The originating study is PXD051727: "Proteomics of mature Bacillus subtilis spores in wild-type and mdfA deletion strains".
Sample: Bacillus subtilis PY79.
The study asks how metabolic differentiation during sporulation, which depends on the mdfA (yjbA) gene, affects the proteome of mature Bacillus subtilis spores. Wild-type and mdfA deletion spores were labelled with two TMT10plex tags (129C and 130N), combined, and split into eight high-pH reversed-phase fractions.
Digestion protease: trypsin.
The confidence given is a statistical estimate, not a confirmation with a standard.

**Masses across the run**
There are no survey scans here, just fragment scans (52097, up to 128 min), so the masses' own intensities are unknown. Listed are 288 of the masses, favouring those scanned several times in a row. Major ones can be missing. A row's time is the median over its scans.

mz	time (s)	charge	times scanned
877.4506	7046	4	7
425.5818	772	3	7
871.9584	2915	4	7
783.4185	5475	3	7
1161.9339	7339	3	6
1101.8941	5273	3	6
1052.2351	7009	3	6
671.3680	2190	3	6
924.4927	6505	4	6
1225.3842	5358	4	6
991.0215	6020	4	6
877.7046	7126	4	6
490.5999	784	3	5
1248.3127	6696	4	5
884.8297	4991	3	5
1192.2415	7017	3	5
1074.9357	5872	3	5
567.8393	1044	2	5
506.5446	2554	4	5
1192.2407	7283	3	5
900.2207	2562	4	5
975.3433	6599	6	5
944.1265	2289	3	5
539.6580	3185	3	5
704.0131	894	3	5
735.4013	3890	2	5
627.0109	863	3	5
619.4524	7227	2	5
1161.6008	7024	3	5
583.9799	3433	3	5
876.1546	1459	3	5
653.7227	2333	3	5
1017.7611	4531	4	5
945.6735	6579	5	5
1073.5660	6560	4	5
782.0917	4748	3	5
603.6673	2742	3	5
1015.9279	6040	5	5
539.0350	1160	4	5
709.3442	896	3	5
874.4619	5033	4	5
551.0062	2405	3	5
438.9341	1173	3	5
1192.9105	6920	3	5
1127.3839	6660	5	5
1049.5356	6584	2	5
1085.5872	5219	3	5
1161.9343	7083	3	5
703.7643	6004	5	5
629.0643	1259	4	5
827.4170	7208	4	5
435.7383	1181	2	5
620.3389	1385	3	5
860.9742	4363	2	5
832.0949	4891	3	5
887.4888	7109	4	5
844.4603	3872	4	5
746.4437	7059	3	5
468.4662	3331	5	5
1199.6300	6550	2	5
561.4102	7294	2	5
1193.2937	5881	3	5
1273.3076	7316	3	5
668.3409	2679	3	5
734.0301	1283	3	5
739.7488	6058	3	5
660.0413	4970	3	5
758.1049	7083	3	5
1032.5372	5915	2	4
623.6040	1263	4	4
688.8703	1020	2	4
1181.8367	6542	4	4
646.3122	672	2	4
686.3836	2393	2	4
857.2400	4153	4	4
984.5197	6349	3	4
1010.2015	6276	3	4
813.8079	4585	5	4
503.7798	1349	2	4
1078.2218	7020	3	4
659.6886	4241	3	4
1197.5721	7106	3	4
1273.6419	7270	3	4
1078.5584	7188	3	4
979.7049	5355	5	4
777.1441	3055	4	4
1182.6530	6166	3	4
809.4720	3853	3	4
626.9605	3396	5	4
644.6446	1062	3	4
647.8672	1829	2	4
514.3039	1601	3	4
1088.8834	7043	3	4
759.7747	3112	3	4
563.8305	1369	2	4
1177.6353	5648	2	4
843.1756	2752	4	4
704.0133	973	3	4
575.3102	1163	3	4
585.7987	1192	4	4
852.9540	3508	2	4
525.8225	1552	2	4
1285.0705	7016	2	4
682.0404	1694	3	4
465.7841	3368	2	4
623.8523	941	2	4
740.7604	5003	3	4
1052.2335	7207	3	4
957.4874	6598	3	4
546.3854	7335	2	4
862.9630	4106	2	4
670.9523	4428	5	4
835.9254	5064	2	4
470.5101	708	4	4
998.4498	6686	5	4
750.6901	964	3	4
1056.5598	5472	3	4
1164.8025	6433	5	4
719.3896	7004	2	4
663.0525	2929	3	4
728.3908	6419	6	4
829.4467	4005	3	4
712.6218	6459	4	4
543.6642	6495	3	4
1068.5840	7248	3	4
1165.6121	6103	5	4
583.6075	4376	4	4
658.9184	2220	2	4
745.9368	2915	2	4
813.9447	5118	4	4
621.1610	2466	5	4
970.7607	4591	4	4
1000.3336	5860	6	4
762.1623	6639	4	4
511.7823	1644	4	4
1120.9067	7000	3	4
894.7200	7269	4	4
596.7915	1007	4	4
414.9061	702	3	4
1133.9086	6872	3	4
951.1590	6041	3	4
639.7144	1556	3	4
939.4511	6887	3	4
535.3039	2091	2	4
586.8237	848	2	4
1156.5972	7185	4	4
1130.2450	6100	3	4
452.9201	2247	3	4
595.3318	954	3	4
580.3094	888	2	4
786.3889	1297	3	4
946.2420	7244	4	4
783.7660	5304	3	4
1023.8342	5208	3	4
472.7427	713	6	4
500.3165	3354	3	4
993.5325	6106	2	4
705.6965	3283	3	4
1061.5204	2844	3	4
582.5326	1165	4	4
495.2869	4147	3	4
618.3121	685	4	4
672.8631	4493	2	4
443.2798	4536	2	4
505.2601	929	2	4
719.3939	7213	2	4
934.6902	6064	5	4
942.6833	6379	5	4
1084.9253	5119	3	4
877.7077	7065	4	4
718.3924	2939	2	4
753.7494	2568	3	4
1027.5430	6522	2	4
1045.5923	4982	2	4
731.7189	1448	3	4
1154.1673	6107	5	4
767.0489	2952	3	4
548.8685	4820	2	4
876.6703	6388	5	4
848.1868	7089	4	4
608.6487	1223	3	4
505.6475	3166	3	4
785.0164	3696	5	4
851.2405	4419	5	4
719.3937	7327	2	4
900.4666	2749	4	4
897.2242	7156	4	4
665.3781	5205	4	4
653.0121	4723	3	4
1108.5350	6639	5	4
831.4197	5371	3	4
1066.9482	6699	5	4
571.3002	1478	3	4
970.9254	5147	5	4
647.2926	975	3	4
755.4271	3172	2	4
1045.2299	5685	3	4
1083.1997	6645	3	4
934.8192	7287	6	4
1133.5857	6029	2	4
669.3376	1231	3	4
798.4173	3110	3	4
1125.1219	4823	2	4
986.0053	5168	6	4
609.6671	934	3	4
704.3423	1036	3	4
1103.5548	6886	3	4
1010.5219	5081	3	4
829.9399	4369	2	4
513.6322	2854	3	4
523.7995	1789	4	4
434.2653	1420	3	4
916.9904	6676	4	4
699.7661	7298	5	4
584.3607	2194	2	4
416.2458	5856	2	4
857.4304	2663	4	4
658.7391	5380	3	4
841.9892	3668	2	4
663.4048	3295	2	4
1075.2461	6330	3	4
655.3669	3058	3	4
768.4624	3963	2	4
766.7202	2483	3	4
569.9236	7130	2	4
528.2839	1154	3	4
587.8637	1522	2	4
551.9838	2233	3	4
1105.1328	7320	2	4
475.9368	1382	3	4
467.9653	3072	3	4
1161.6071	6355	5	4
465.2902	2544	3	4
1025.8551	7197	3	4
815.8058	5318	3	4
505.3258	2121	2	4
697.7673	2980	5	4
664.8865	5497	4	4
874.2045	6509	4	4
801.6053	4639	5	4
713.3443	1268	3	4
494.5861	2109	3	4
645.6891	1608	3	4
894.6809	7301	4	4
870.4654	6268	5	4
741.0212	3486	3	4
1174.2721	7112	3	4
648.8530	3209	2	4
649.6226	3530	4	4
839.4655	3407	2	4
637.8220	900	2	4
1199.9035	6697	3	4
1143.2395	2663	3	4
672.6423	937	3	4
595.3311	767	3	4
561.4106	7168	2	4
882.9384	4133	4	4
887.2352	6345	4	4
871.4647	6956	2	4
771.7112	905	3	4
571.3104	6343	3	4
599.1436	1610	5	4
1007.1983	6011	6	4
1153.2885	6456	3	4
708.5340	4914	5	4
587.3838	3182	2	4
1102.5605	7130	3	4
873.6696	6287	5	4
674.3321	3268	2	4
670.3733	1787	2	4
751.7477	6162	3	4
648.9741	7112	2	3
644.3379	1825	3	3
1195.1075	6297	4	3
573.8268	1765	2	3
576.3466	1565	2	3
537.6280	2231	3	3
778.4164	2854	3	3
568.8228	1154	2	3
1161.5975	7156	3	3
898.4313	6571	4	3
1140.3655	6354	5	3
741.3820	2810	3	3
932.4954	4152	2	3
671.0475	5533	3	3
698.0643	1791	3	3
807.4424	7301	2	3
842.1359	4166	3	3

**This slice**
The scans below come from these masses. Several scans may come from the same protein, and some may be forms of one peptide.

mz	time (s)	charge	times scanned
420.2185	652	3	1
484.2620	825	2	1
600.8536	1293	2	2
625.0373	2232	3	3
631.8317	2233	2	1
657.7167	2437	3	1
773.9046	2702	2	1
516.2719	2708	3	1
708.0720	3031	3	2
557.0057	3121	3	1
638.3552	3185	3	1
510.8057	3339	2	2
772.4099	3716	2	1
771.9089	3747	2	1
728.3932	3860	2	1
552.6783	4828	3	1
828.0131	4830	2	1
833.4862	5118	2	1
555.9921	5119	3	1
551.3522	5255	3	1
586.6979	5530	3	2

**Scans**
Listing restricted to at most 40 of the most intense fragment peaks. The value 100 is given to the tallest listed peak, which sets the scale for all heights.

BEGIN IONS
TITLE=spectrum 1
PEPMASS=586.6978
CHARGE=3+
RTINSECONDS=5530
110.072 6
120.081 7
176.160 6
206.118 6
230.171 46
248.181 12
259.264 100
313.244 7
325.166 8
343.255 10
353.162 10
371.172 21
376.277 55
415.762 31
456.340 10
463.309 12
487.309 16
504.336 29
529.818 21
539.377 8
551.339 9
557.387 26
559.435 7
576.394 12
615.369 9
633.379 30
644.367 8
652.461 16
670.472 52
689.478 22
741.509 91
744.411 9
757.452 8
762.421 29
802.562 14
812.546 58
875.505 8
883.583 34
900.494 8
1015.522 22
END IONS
Matched peaks: whole tag 230.171, b1 343.255, y1 376.277, b2 456.340, y2-NH3 487.309, y2 504.336, b3-H2O 539.377, b3 557.387, y3-H2O 615.369, y3 633.379, b4-H2O 652.461, b4 670.472, b5 741.509, y4-H2O 744.411, y4 762.421, b6 812.546, y5 875.505, b7 883.583
Best match: [TMT6plex]-IITLAAALEEQK[TMT6plex]
Certainty: secure, 99%
Source protein: Stage V sporulation protein D (spoVD, Q03524)

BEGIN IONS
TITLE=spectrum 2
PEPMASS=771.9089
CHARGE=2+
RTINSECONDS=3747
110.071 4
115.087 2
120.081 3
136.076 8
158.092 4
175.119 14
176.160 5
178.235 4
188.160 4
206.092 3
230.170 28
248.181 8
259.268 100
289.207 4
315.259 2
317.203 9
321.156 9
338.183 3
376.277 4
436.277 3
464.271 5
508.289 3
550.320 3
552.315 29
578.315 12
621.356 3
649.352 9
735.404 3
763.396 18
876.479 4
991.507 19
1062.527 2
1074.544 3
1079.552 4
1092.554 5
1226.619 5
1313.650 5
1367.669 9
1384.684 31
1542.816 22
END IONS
Matched peaks: F immonium 120.081, Y immonium 136.076, y1-NH3 158.092, y1 175.119, whole tag 230.170, a1 289.207, b1 317.203, y2-NH3 321.156, y2 338.183, a2 436.277, b2 464.271, a3 550.320, y4 552.315, b3 578.315, a4 621.356, b4 649.352, a5 735.404, b5 763.396, b6 876.479, b7 991.507, y9-NH3 1062.527, b8-H2O 1074.544, y9 1079.552, b8 1092.554, y10 1226.619, prec 1542.816
Best match: [TMT6plex]-SFNANLDTLYR
Certainty: secure, 99%
Source protein: Zinc-dependent sulfurtransferase SufU (sufU, O32163)

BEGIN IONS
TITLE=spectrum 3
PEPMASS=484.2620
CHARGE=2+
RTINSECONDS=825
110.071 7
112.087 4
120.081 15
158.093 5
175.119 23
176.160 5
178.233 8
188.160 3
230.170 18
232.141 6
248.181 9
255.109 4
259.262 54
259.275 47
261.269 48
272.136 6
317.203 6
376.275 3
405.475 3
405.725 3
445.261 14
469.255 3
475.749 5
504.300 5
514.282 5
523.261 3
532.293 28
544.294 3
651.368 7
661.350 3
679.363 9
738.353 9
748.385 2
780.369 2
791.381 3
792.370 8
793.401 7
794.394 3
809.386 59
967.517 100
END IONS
Matched peaks: R-NH3 immonium 112.087, F immonium 120.081, y1-NH3 158.093, y1 175.119, whole tag 230.170, y2 232.141, b1 317.203, b2 445.261, prec-NH3²⁺ 475.749, y5 523.261, b6 793.401, prec 967.517
Best match: [TMT6plex]-SQGFSGR
Certainty: probable, 90%

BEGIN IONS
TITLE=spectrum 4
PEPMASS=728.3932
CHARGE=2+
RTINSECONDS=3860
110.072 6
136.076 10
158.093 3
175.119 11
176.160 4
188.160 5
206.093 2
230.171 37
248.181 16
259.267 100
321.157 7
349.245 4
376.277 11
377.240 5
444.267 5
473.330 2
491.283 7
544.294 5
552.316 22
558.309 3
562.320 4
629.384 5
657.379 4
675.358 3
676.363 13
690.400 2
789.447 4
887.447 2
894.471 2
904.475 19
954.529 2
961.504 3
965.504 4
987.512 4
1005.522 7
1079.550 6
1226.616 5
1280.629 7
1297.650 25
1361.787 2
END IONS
Compared with scan 2, the neutral mass is about 87.03 Da lighter. Recurring here: scan 2's y1, y4 and y9. Moved by the same mass: that scan's b2 to 377.240 (b1 here), b3 to 491.283 (b2 here), b4 to 562.320 (b3 here), b5 to 676.363 (b4 here), b6 to 789.447 (b5 here).
Matched peaks: Y immonium 136.076, y1-NH3 158.093, y1 175.119, whole tag 230.171, y2-NH3 321.157, a1 349.245, b1 377.240, b2 491.283, y4 552.316, b3 562.320, b4 676.363, b5 789.447, b6-NH3 887.447, y7 894.471, b6 904.475, y8 965.504, b7-H2O 987.512, b7 1005.522, y9 1079.550
Best match: [TMT6plex]-FNANLDTLYR
Certainty: secure, 99%
Source protein: Zinc-dependent sulfurtransferase SufU (sufU, O32163)

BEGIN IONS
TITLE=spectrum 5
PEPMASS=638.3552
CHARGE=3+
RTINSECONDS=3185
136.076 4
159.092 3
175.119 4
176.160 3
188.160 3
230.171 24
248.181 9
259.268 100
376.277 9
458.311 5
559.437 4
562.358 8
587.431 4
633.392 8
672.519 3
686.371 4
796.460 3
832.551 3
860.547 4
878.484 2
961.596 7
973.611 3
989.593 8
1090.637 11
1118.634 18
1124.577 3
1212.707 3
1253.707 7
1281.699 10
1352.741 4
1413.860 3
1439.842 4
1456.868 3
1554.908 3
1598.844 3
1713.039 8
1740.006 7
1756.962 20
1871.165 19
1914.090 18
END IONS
Matched peaks: none made
Best match: unidentified
Seems to contain ions of: [TMT6plex]-K[TMT6plex]LC[Carbamidomethyl]EEYAWK[TMT6plex] [z=3] - y1 376.277, y2 562.358, y3 633.392, y4 796.460, b3 860.547, b5 1118.634, b6 1281.699

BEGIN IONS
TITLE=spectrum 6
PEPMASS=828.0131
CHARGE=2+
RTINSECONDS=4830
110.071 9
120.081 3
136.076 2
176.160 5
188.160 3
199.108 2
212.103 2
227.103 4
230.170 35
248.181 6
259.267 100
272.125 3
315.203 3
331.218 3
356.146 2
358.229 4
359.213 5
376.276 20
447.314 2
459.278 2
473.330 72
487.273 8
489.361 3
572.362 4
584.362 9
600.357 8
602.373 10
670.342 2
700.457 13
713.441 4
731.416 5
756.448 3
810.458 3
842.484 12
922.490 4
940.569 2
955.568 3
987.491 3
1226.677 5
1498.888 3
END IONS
Matched peaks: whole tag 230.170, a1 331.218, b1 359.213, y1 376.276, a2 459.278, b2 487.273, y2 489.361, a3 572.362, b3 600.357, y4 700.457, b4 713.441, b5 842.484, b6 955.568
Best match: [TMT6plex]-EQLLELPNIK[TMT6plex]
Certainty: secure, 99%
Source protein: DNA polymerase/3'-5' exonuclease PolX (polX, P94544)

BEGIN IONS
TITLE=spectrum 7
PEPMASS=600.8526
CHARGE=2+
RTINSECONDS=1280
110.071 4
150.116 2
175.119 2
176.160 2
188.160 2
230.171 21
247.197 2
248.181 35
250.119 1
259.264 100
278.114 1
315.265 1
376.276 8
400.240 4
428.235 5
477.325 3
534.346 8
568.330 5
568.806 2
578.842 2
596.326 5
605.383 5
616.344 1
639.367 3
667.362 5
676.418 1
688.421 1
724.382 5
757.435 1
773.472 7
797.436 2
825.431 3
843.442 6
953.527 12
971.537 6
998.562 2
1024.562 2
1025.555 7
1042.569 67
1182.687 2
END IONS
Matched peaks: whole tag 230.171, y1 376.276, a2 400.240, b2 428.235, y2 477.325, y3 534.346, a4 568.330, b4 596.326, y4 605.383, a5 639.367, b5 667.362, y5 676.418, b6 724.382, y6 773.472, a7 797.436, b7 825.431
Best match: [TMT6plex]-Q[Ammonia-loss]SPAAGTK[TMT6plex]
Certainty: favoured, 75%
Source protein: Stage V sporulation protein D (spoVD, Q03524), if the peptide is right

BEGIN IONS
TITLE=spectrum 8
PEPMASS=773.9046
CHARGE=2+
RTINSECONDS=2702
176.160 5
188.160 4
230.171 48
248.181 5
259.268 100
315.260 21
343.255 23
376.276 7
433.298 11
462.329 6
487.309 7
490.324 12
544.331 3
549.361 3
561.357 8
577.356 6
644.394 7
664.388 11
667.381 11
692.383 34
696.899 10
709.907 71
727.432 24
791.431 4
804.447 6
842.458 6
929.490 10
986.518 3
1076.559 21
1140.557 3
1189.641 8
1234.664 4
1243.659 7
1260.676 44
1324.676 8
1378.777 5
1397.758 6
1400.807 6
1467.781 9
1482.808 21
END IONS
Matched peaks: whole tag 230.171, a1 315.260, b1 343.255, y1 376.276, y2 433.298, a2 462.329, b2 490.324, y3-NH3 544.331, a3 549.361, y3 561.357, b3 577.356, y4-CH4SO 644.394, a4 664.388, b4 692.383, y5-CH4SO 791.431, y8-CH4SO 1140.557
Best match: [TMT6plex]-IFSDM[Oxidation]M[Oxidation]QGK[TMT6plex]
Certainty: secure, 99%
Source protein: Zinc-dependent sulfurtransferase SufU (sufU, O32163)

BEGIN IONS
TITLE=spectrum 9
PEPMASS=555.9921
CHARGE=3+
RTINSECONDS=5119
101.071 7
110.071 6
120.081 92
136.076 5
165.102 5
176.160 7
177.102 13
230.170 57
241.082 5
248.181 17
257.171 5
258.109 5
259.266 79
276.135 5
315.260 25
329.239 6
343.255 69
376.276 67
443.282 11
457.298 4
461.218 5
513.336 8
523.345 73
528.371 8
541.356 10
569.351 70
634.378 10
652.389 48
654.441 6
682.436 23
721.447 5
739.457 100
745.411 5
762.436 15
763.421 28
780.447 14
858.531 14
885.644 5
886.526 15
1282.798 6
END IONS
Matched peaks: Q immonium 101.071, F immonium 120.081, whole tag 230.170, internal-QE 258.109, internal-FQ 276.135, a1 315.260, b1 343.255, y1 376.276, y2 523.345, a3 541.356, b3 569.351, y3-H2O 634.378, y3 652.389, a4 654.441, b4 682.436, b5-H2O 721.447, b5 739.457, y4-H2O 762.436, y4-NH3 763.421, y4 780.447, a6 858.531, b6 886.526
Best match: [TMT6plex]-IPELGFQEFK[TMT6plex]
Certainty: secure, 99%
Source protein: N-acetyldiaminopimelate deacetylase (ykuR, O34916)

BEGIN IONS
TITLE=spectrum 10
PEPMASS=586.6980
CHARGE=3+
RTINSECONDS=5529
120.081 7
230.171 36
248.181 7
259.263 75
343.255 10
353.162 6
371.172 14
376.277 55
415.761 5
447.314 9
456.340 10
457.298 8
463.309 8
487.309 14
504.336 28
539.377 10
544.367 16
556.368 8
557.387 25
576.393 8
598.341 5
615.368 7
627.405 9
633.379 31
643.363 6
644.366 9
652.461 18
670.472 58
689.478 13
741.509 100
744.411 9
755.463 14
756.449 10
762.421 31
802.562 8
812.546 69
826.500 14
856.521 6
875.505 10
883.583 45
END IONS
Same precursor as scan 1 and at about the same time. Recurring here: that scan's b5, b6, b7, y1, y2, y3, y4 and y5.
Matched peaks: whole tag 230.171, b1 343.255, y1 376.277, b2 456.340, y2-NH3 487.309, y2 504.336, b3-H2O 539.377, b3 557.387, y3-H2O 615.368, y3 633.379, y10-NH3²⁺ 643.363, b4-H2O 652.461, b4 670.472, b5 741.509, y4-H2O 744.411, y4 762.421, b6 812.546, y5 875.505, b7 883.583
Best match: [TMT6plex]-IITLAAALEEQK[TMT6plex]
Certainty: secure, 99%
Source protein: Stage V sporulation protein D (spoVD, Q03524)

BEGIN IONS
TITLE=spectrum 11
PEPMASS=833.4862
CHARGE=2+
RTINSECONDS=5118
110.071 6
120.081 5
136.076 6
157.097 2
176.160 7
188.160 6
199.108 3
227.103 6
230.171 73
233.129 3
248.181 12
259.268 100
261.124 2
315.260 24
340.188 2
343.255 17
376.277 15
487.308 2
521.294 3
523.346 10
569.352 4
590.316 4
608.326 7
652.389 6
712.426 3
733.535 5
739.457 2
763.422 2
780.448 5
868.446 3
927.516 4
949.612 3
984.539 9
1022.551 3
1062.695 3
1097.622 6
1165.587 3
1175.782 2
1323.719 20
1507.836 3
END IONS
The same neutral mass as scan 9, at another charge and at about the same time. Shared peaks include scan 9's b1, b3, b5, y1, y2, y3 and y4.
Matched peaks: F immonium 120.081, whole tag 230.171, a1 315.260, internal-PEL 340.188, b1 343.255, y1 376.277, y2 523.346, b3 569.352, y3 652.389, b5 739.457, y4-NH3 763.422, y4 780.448, y5 927.516, y6 984.539, y7 1097.622, y9 1323.719
Best match: [TMT6plex]-IPELGFQEFK[TMT6plex]
Certainty: secure, 99%
Source protein: N-acetyldiaminopimelate deacetylase (ykuR, O34916)

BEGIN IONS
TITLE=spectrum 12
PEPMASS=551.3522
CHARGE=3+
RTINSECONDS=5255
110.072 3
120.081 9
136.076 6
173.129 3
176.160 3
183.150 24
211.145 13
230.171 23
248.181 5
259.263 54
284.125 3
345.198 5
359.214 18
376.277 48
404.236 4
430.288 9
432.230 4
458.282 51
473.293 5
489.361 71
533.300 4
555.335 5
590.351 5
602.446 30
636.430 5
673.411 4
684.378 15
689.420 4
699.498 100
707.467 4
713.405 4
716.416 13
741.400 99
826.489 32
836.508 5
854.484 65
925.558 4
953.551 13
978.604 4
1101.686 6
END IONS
Matched peaks: internal-PL-CO 183.150, internal-PL 211.145, whole tag 230.171, internal-PEG 284.125, b1 359.214, y1 376.277, a2 430.288, b2 458.282, y2 489.361, b3 555.335, y3 602.446, b4 684.378, y4 699.498, a5 713.405, b5 741.400, a6 826.489, b6 854.484, a7 925.558, b7 953.551
Best match: [TMT6plex]-EVPEGLVPLLK[TMT6plex]
Certainty: secure, 99%
Source protein: DNA polymerase/3'-5' exonuclease PolX (polX, P94544)

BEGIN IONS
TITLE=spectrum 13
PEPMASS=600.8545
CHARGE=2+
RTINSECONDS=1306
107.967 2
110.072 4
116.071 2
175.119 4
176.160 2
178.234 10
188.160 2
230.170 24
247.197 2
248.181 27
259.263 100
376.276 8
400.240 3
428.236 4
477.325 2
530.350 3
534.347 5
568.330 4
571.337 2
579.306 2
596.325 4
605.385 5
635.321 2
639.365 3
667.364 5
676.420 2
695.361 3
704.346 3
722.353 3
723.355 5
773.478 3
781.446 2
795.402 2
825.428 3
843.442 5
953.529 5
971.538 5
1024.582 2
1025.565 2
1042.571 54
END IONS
Matched peaks: whole tag 230.170, y1 376.276, a2 400.240, b2 428.236, y2 477.325, y3 534.347, a4 568.330, b4-NH3 579.306, b4 596.325, y4 605.385, a5 639.365, b5 667.364, y5 676.420, y6 773.478, b7 825.428
Best match: [TMT6plex]-Q[Ammonia-loss]SPAAGTK[TMT6plex]
Certainty: uncertain, 40%
Source protein: Stage V sporulation protein D (spoVD, Q03524), if the peptide is right

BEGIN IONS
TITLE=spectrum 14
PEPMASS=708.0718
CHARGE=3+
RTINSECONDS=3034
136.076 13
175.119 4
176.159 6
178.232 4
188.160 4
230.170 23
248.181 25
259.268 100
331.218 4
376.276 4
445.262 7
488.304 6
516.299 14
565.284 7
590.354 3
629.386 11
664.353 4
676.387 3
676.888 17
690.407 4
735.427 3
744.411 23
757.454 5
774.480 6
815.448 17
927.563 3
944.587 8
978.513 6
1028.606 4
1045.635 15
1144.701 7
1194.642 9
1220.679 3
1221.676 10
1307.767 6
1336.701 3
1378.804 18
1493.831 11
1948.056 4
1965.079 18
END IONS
Matched peaks: Y immonium 136.076, y1 175.119, whole tag 230.170, b1 331.218, b2 445.262, a3 488.304, b3 516.299, b4 629.386, b5 744.411, y5-NH3 757.454, y5 774.480, b6 815.448, y7-NH3 927.563, y7 944.587, b7 978.513, y8-NH3 1028.606, y8 1045.635, y9 1144.701, y10 1307.767, y11 1378.804, y12 1493.831
Best match: [TMT6plex]-TNALN[Deamidated]AYVTGIGANK[TMT6plex]R
Certainty: secure, 99%
Source protein: Uncharacterized metalloprotease YhfN (yhfN, P40769)

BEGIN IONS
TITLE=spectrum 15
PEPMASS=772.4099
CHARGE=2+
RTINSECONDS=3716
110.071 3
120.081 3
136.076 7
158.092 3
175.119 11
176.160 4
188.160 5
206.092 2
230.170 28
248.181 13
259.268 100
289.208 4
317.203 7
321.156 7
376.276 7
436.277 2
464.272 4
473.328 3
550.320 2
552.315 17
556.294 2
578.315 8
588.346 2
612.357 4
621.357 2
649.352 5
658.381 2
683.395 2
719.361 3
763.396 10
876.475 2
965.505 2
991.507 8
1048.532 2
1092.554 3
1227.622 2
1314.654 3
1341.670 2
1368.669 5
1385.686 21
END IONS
Matched peaks: F immonium 120.081, Y immonium 136.076, y1-NH3 158.092, y1 175.119, whole tag 230.170, a1 289.208, b1 317.203, y2-NH3 321.156, a2 436.277, b2 464.272, a3 550.320, y4 552.315, b3 578.315, a4 621.357, b4 649.352, b5 763.396, b6 876.475, y8 965.505, b7 991.507, b8 1092.554
Best match: [TMT6plex]-SFNANLDTLYR isolated at M+1
Certainty: secure, 99%
Source protein: Zinc-dependent sulfurtransferase SufU (sufU, O32163)

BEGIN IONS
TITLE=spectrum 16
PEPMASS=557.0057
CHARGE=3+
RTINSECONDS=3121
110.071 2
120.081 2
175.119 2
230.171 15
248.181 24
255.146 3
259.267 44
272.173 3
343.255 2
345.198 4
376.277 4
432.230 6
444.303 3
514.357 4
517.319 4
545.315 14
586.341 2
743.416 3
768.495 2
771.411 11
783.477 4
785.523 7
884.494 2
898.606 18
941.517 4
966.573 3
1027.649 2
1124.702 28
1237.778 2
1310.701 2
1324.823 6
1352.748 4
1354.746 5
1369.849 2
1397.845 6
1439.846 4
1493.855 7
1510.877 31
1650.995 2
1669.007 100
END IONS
Matched peaks: y1 175.119, whole tag 230.171, y2-NH3 255.146, y2 272.173, b1 345.198, b2 432.230, internal-GVK[TMT6plex] 514.357, a3 517.319, b3 545.315, a5 743.416, y5-NH3 768.495, b5 771.411, y5 785.523, b6 884.494, y6 898.606, b7 941.517, y7 1027.649, y8 1124.702, y9 1237.778, y10 1324.823, a9 1369.849, b9 1397.845, prec 1669.007
Best match: [TMT6plex]-DSLPELGVK[TMT6plex]PR
Certainty: secure, 99%
Source protein: Stage V sporulation protein D (spoVD, Q03524)

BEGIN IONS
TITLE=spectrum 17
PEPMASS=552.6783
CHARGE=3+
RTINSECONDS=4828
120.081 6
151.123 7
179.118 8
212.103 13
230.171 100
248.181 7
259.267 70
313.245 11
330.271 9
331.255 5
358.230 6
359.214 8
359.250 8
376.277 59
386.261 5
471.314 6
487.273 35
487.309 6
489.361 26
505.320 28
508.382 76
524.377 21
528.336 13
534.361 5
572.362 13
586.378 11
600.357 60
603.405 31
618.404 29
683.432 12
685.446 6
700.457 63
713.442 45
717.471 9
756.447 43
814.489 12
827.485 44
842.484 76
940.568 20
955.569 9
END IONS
Matched peaks: internal-PN 212.103, whole tag 230.171, b1 359.214, y1-NH3 359.250, y1 376.277, b2 487.273, y2 489.361, y7²⁺ 528.336, a3 572.362, y3-NH3 586.378, b3 600.357, y3 603.405, y4-NH3 683.432, a4 685.446, y4 700.457, b4 713.442, a5 814.489, b5 842.484, b6 955.569
Best match: [TMT6plex]-EQLLELPNIK[TMT6plex] isolated at M+1
Certainty: secure, 99%
Source protein: DNA polymerase/3'-5' exonuclease PolX (polX, P94544)

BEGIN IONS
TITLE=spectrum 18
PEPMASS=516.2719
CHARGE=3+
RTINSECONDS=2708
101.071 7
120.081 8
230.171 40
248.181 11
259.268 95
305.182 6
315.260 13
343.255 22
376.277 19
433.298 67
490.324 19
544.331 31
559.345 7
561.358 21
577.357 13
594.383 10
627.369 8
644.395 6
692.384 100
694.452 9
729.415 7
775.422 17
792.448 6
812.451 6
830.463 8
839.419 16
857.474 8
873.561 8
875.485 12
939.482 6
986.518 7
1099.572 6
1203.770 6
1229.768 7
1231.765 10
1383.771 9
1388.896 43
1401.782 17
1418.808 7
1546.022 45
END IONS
The same neutral mass as scan 8, at another charge and at about the same time. The peaks in common include that scan's b1, b2, b3, b4, y1, y2 and y3.
Matched peaks: Q immonium 101.071, F immonium 120.081, whole tag 230.171, a1 315.260, b1 343.255, y1 376.277, y2 433.298, b2 490.324, y3-NH3 544.331, b3-H2O 559.345, y3 561.358, b3 577.357, y4-CH4SO 644.395, b4 692.384, b5-CH4SO 775.422, b5 839.419
Best match: [TMT6plex]-IFSDM[Oxidation]M[Oxidation]QGK[TMT6plex]
Certainty: secure, 99%
Source protein: Zinc-dependent sulfurtransferase SufU (sufU, O32163)

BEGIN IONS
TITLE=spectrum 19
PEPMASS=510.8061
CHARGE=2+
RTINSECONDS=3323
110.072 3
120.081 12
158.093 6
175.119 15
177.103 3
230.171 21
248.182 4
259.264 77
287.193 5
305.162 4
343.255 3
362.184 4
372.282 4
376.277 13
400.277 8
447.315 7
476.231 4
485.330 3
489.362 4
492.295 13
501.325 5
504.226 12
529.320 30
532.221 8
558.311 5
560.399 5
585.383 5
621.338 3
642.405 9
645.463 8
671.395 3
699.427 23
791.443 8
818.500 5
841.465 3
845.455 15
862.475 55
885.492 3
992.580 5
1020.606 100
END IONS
Matched peaks: F immonium 120.081, y1-NH3 158.093, y1 175.119, whole tag 230.171, b1 287.193, y2-NH3 305.162, y3-NH3 362.184, a2 372.282, b2 400.277, y4 492.295, a3 501.325, b3 529.320, y5 621.338, b4 642.405, b5 699.427, prec 1020.606
Best match: [TMT6plex]-GIEIGFR
Certainty: secure, 99%
Source protein: N-acetyldiaminopimelate deacetylase (ykuR, O34916)
Probable co-eluting peptide: [TMT6plex]-VNDIVDLRK[TMT6plex] [z=3] - y1 376.277, b3 558.311, y3 645.463, b4 671.395, b6 885.492

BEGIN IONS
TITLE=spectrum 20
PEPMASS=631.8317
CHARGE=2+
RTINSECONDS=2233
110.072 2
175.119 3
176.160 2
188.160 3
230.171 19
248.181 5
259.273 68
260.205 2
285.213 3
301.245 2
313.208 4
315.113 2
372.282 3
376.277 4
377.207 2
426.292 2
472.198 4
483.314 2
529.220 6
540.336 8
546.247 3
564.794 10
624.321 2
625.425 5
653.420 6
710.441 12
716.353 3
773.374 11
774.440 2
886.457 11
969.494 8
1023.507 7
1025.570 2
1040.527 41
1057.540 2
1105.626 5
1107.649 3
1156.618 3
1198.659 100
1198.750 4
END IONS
Matched peaks: y1 175.119, whole tag 230.171, b1 377.207, b2-CH4SO 426.292, y4-NH3 472.198, b3-CH4SO 483.314, y5-NH3 529.220, b4-CH4SO 540.336, y5 546.247, b5-CH4SO 653.420, b6-CH4SO 710.441, y7 716.353, y8 773.374, b6 774.440, y9 886.457
Best match: [TMT6plex]-M[Oxidation]LGGIGPC[Carbamidomethyl]GR
Certainty: probable, 90%
Source protein: Stage 0 sporulation protein YaaT (yaaT, P37541)

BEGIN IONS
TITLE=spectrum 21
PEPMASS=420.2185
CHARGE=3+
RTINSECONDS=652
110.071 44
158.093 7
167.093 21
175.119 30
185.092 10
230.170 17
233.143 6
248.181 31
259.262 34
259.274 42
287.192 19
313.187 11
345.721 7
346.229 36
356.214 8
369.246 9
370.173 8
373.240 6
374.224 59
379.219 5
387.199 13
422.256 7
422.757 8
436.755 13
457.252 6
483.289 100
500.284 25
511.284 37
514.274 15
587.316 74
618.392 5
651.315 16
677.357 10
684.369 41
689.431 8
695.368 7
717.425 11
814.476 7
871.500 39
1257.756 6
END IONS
Matched peaks: H immonium 110.071, y1-NH3 158.093, y1 175.119, internal-PS 185.092, whole tag 230.170, b1 287.192, a2 346.229, b2-H2O 356.214, b2 374.224, y3-CH4SO 387.199, a3 483.289, y4-CH4SO 500.284, b3 511.284, y5-CH4SO 587.316, y5 651.315, b5-H2O 677.357, y6-CH4SO 684.369, b5 695.368
Best match: [TMT6plex]-GSHPSIM[Oxidation]ER
Certainty: secure, 99%
Source protein: Uncharacterized metalloprotease YhfN (yhfN, P40769)

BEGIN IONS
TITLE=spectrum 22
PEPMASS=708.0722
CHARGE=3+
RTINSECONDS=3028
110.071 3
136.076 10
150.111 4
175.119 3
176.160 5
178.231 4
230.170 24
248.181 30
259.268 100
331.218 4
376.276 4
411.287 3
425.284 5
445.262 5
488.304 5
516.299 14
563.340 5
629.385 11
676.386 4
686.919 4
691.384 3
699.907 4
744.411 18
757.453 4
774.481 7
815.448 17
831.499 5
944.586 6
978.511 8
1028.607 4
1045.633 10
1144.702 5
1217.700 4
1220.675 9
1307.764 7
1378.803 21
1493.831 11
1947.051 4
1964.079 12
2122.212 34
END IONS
The same precursor as scan 14 and at about the same time. Shared peaks include that scan's y1, y5, y7, y8, y9, y10, y11 and y12.
Matched peaks: Y immonium 136.076, y1 175.119, whole tag 230.170, b1 331.218, b2 445.262, a3 488.304, b3 516.299, b4 629.385, b5 744.411, y5-NH3 757.453, y5 774.481, b6 815.448, y7 944.586, b7 978.511, y8-NH3 1028.607, y8 1045.633, y9 1144.702, y10 1307.764, y11 1378.803, y12 1493.831, prec 2122.212
Best match: [TMT6plex]-TNALN[Deamidated]AYVTGIGANK[TMT6plex]R
Certainty: secure, 99%
Source protein: Uncharacterized metalloprotease YhfN (yhfN, P40769)

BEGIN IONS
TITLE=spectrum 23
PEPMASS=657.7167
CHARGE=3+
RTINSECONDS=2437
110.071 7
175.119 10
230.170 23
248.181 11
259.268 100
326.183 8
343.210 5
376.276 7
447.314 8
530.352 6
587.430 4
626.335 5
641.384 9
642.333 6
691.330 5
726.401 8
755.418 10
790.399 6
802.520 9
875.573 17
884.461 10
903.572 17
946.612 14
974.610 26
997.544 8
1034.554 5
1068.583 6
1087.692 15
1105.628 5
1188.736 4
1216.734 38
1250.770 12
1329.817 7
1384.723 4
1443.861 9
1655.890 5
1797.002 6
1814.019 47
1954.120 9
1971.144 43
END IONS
Matched peaks: y1 175.119, whole tag 230.170, y3-NH3 326.183, y3 343.210, b1 587.430, y6 642.333, y7 755.418, b3 802.520, a4 875.573, y8 884.461, b4 903.572, a5 946.612, b5 974.610, y9 997.544, y10 1068.583, b6 1087.692, a7 1188.736, b7 1216.734, b8 1329.817, y13 1384.723, b9 1443.861, prec 1971.144
Best match: [TMT6plex]-K[TMT6plex]TNTALELNANPAR
Certainty: secure, 99%
Source protein: DNA polymerase/3'-5' exonuclease PolX (polX, P94544)

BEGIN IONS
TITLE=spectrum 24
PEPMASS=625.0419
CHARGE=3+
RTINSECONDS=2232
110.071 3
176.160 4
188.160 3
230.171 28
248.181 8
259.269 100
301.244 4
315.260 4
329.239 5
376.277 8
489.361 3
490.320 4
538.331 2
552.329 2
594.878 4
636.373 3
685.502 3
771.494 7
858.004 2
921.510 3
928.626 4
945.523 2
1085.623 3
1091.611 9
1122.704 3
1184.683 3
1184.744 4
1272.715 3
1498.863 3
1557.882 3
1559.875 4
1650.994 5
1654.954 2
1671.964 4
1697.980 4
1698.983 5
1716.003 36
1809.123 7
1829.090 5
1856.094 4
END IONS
Matched peaks: H immonium 110.071, whole tag 230.171, y1 376.277, b4 928.626, b6 1122.704
Best match: [TMT6plex]-K[TMT6plex]VIEHGLDM[Oxidation]K[TMT6plex]
Certainty: outside chance, 30%
Source protein: Stage 0 sporulation protein YaaT (yaaT, P37541), if the peptide is right

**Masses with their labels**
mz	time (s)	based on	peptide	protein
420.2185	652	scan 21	[TMT6plex]-GSHPSIM[Oxidation]ER	yhfN
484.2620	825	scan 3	[TMT6plex]-SQGFSGR	-
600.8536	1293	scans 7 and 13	[TMT6plex]-Q[Ammonia-loss]SPAAGTK[TMT6plex] (uncertain)	spoVD, if the peptide is right
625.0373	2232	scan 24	[TMT6plex]-K[TMT6plex]VIEHGLDM[Oxidation]K[TMT6plex] (only a guess)	yaaT, if the peptide is right
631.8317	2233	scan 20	[TMT6plex]-M[Oxidation]LGGIGPC[Carbamidomethyl]GR	yaaT
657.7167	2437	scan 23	[TMT6plex]-K[TMT6plex]TNTALELNANPAR	polX
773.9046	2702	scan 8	[TMT6plex]-IFSDM[Oxidation]M[Oxidation]QGK[TMT6plex]	sufU
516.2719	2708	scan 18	[TMT6plex]-IFSDM[Oxidation]M[Oxidation]QGK[TMT6plex]	sufU
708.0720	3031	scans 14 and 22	[TMT6plex]-TNALN[Deamidated]AYVTGIGANK[TMT6plex]R	yhfN
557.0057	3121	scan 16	[TMT6plex]-DSLPELGVK[TMT6plex]PR	spoVD
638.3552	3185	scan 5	unknown	-
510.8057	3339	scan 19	[TMT6plex]-GIEIGFR	ykuR
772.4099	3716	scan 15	[TMT6plex]-SFNANLDTLYR isolated at M+1	sufU
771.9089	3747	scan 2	[TMT6plex]-SFNANLDTLYR	sufU
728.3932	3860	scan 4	[TMT6plex]-FNANLDTLYR	sufU
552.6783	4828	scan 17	[TMT6plex]-EQLLELPNIK[TMT6plex] isolated at M+1	polX
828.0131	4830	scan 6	[TMT6plex]-EQLLELPNIK[TMT6plex]	polX
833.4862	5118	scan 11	[TMT6plex]-IPELGFQEFK[TMT6plex]	ykuR
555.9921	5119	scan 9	[TMT6plex]-IPELGFQEFK[TMT6plex]	ykuR
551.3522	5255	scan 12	[TMT6plex]-EVPEGLVPLLK[TMT6plex]	polX
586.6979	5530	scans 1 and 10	[TMT6plex]-IITLAAALEEQK[TMT6plex]	spoVD

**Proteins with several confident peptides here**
- Scans 1, 10 and 16: 2 peptides of Stage V sporulation protein D (spoVD, Q03524). These scans cover residues 298-309 and 558-568 of its 646 residues. Scans 7 and 13 may belong here too.
- Scans 2, 4, 8, 15 and 18: 3 peptides of Zinc-dependent sulfurtransferase SufU (sufU, O32163). These scans cover residues 2-12 and 94-102 of its 147 residues.
- Scans 6, 12, 17 and 23: 3 peptides of DNA polymerase/3'-5' exonuclease PolX (polX, P94544). These scans cover residues 82-92, 208-217 and 490-503 of its 570 residues.
- Scans 9, 11 and 19: 2 peptides of N-acetyldiaminopimelate deacetylase (ykuR, O34916). These scans cover residues 16-25 and 270-276 of its 374 residues.
- Scans 14, 21 and 22: 2 peptides of Uncharacterized metalloprotease YhfN (yhfN, P40769). These scans cover residues 240-255 and 400-408 of its 426 residues.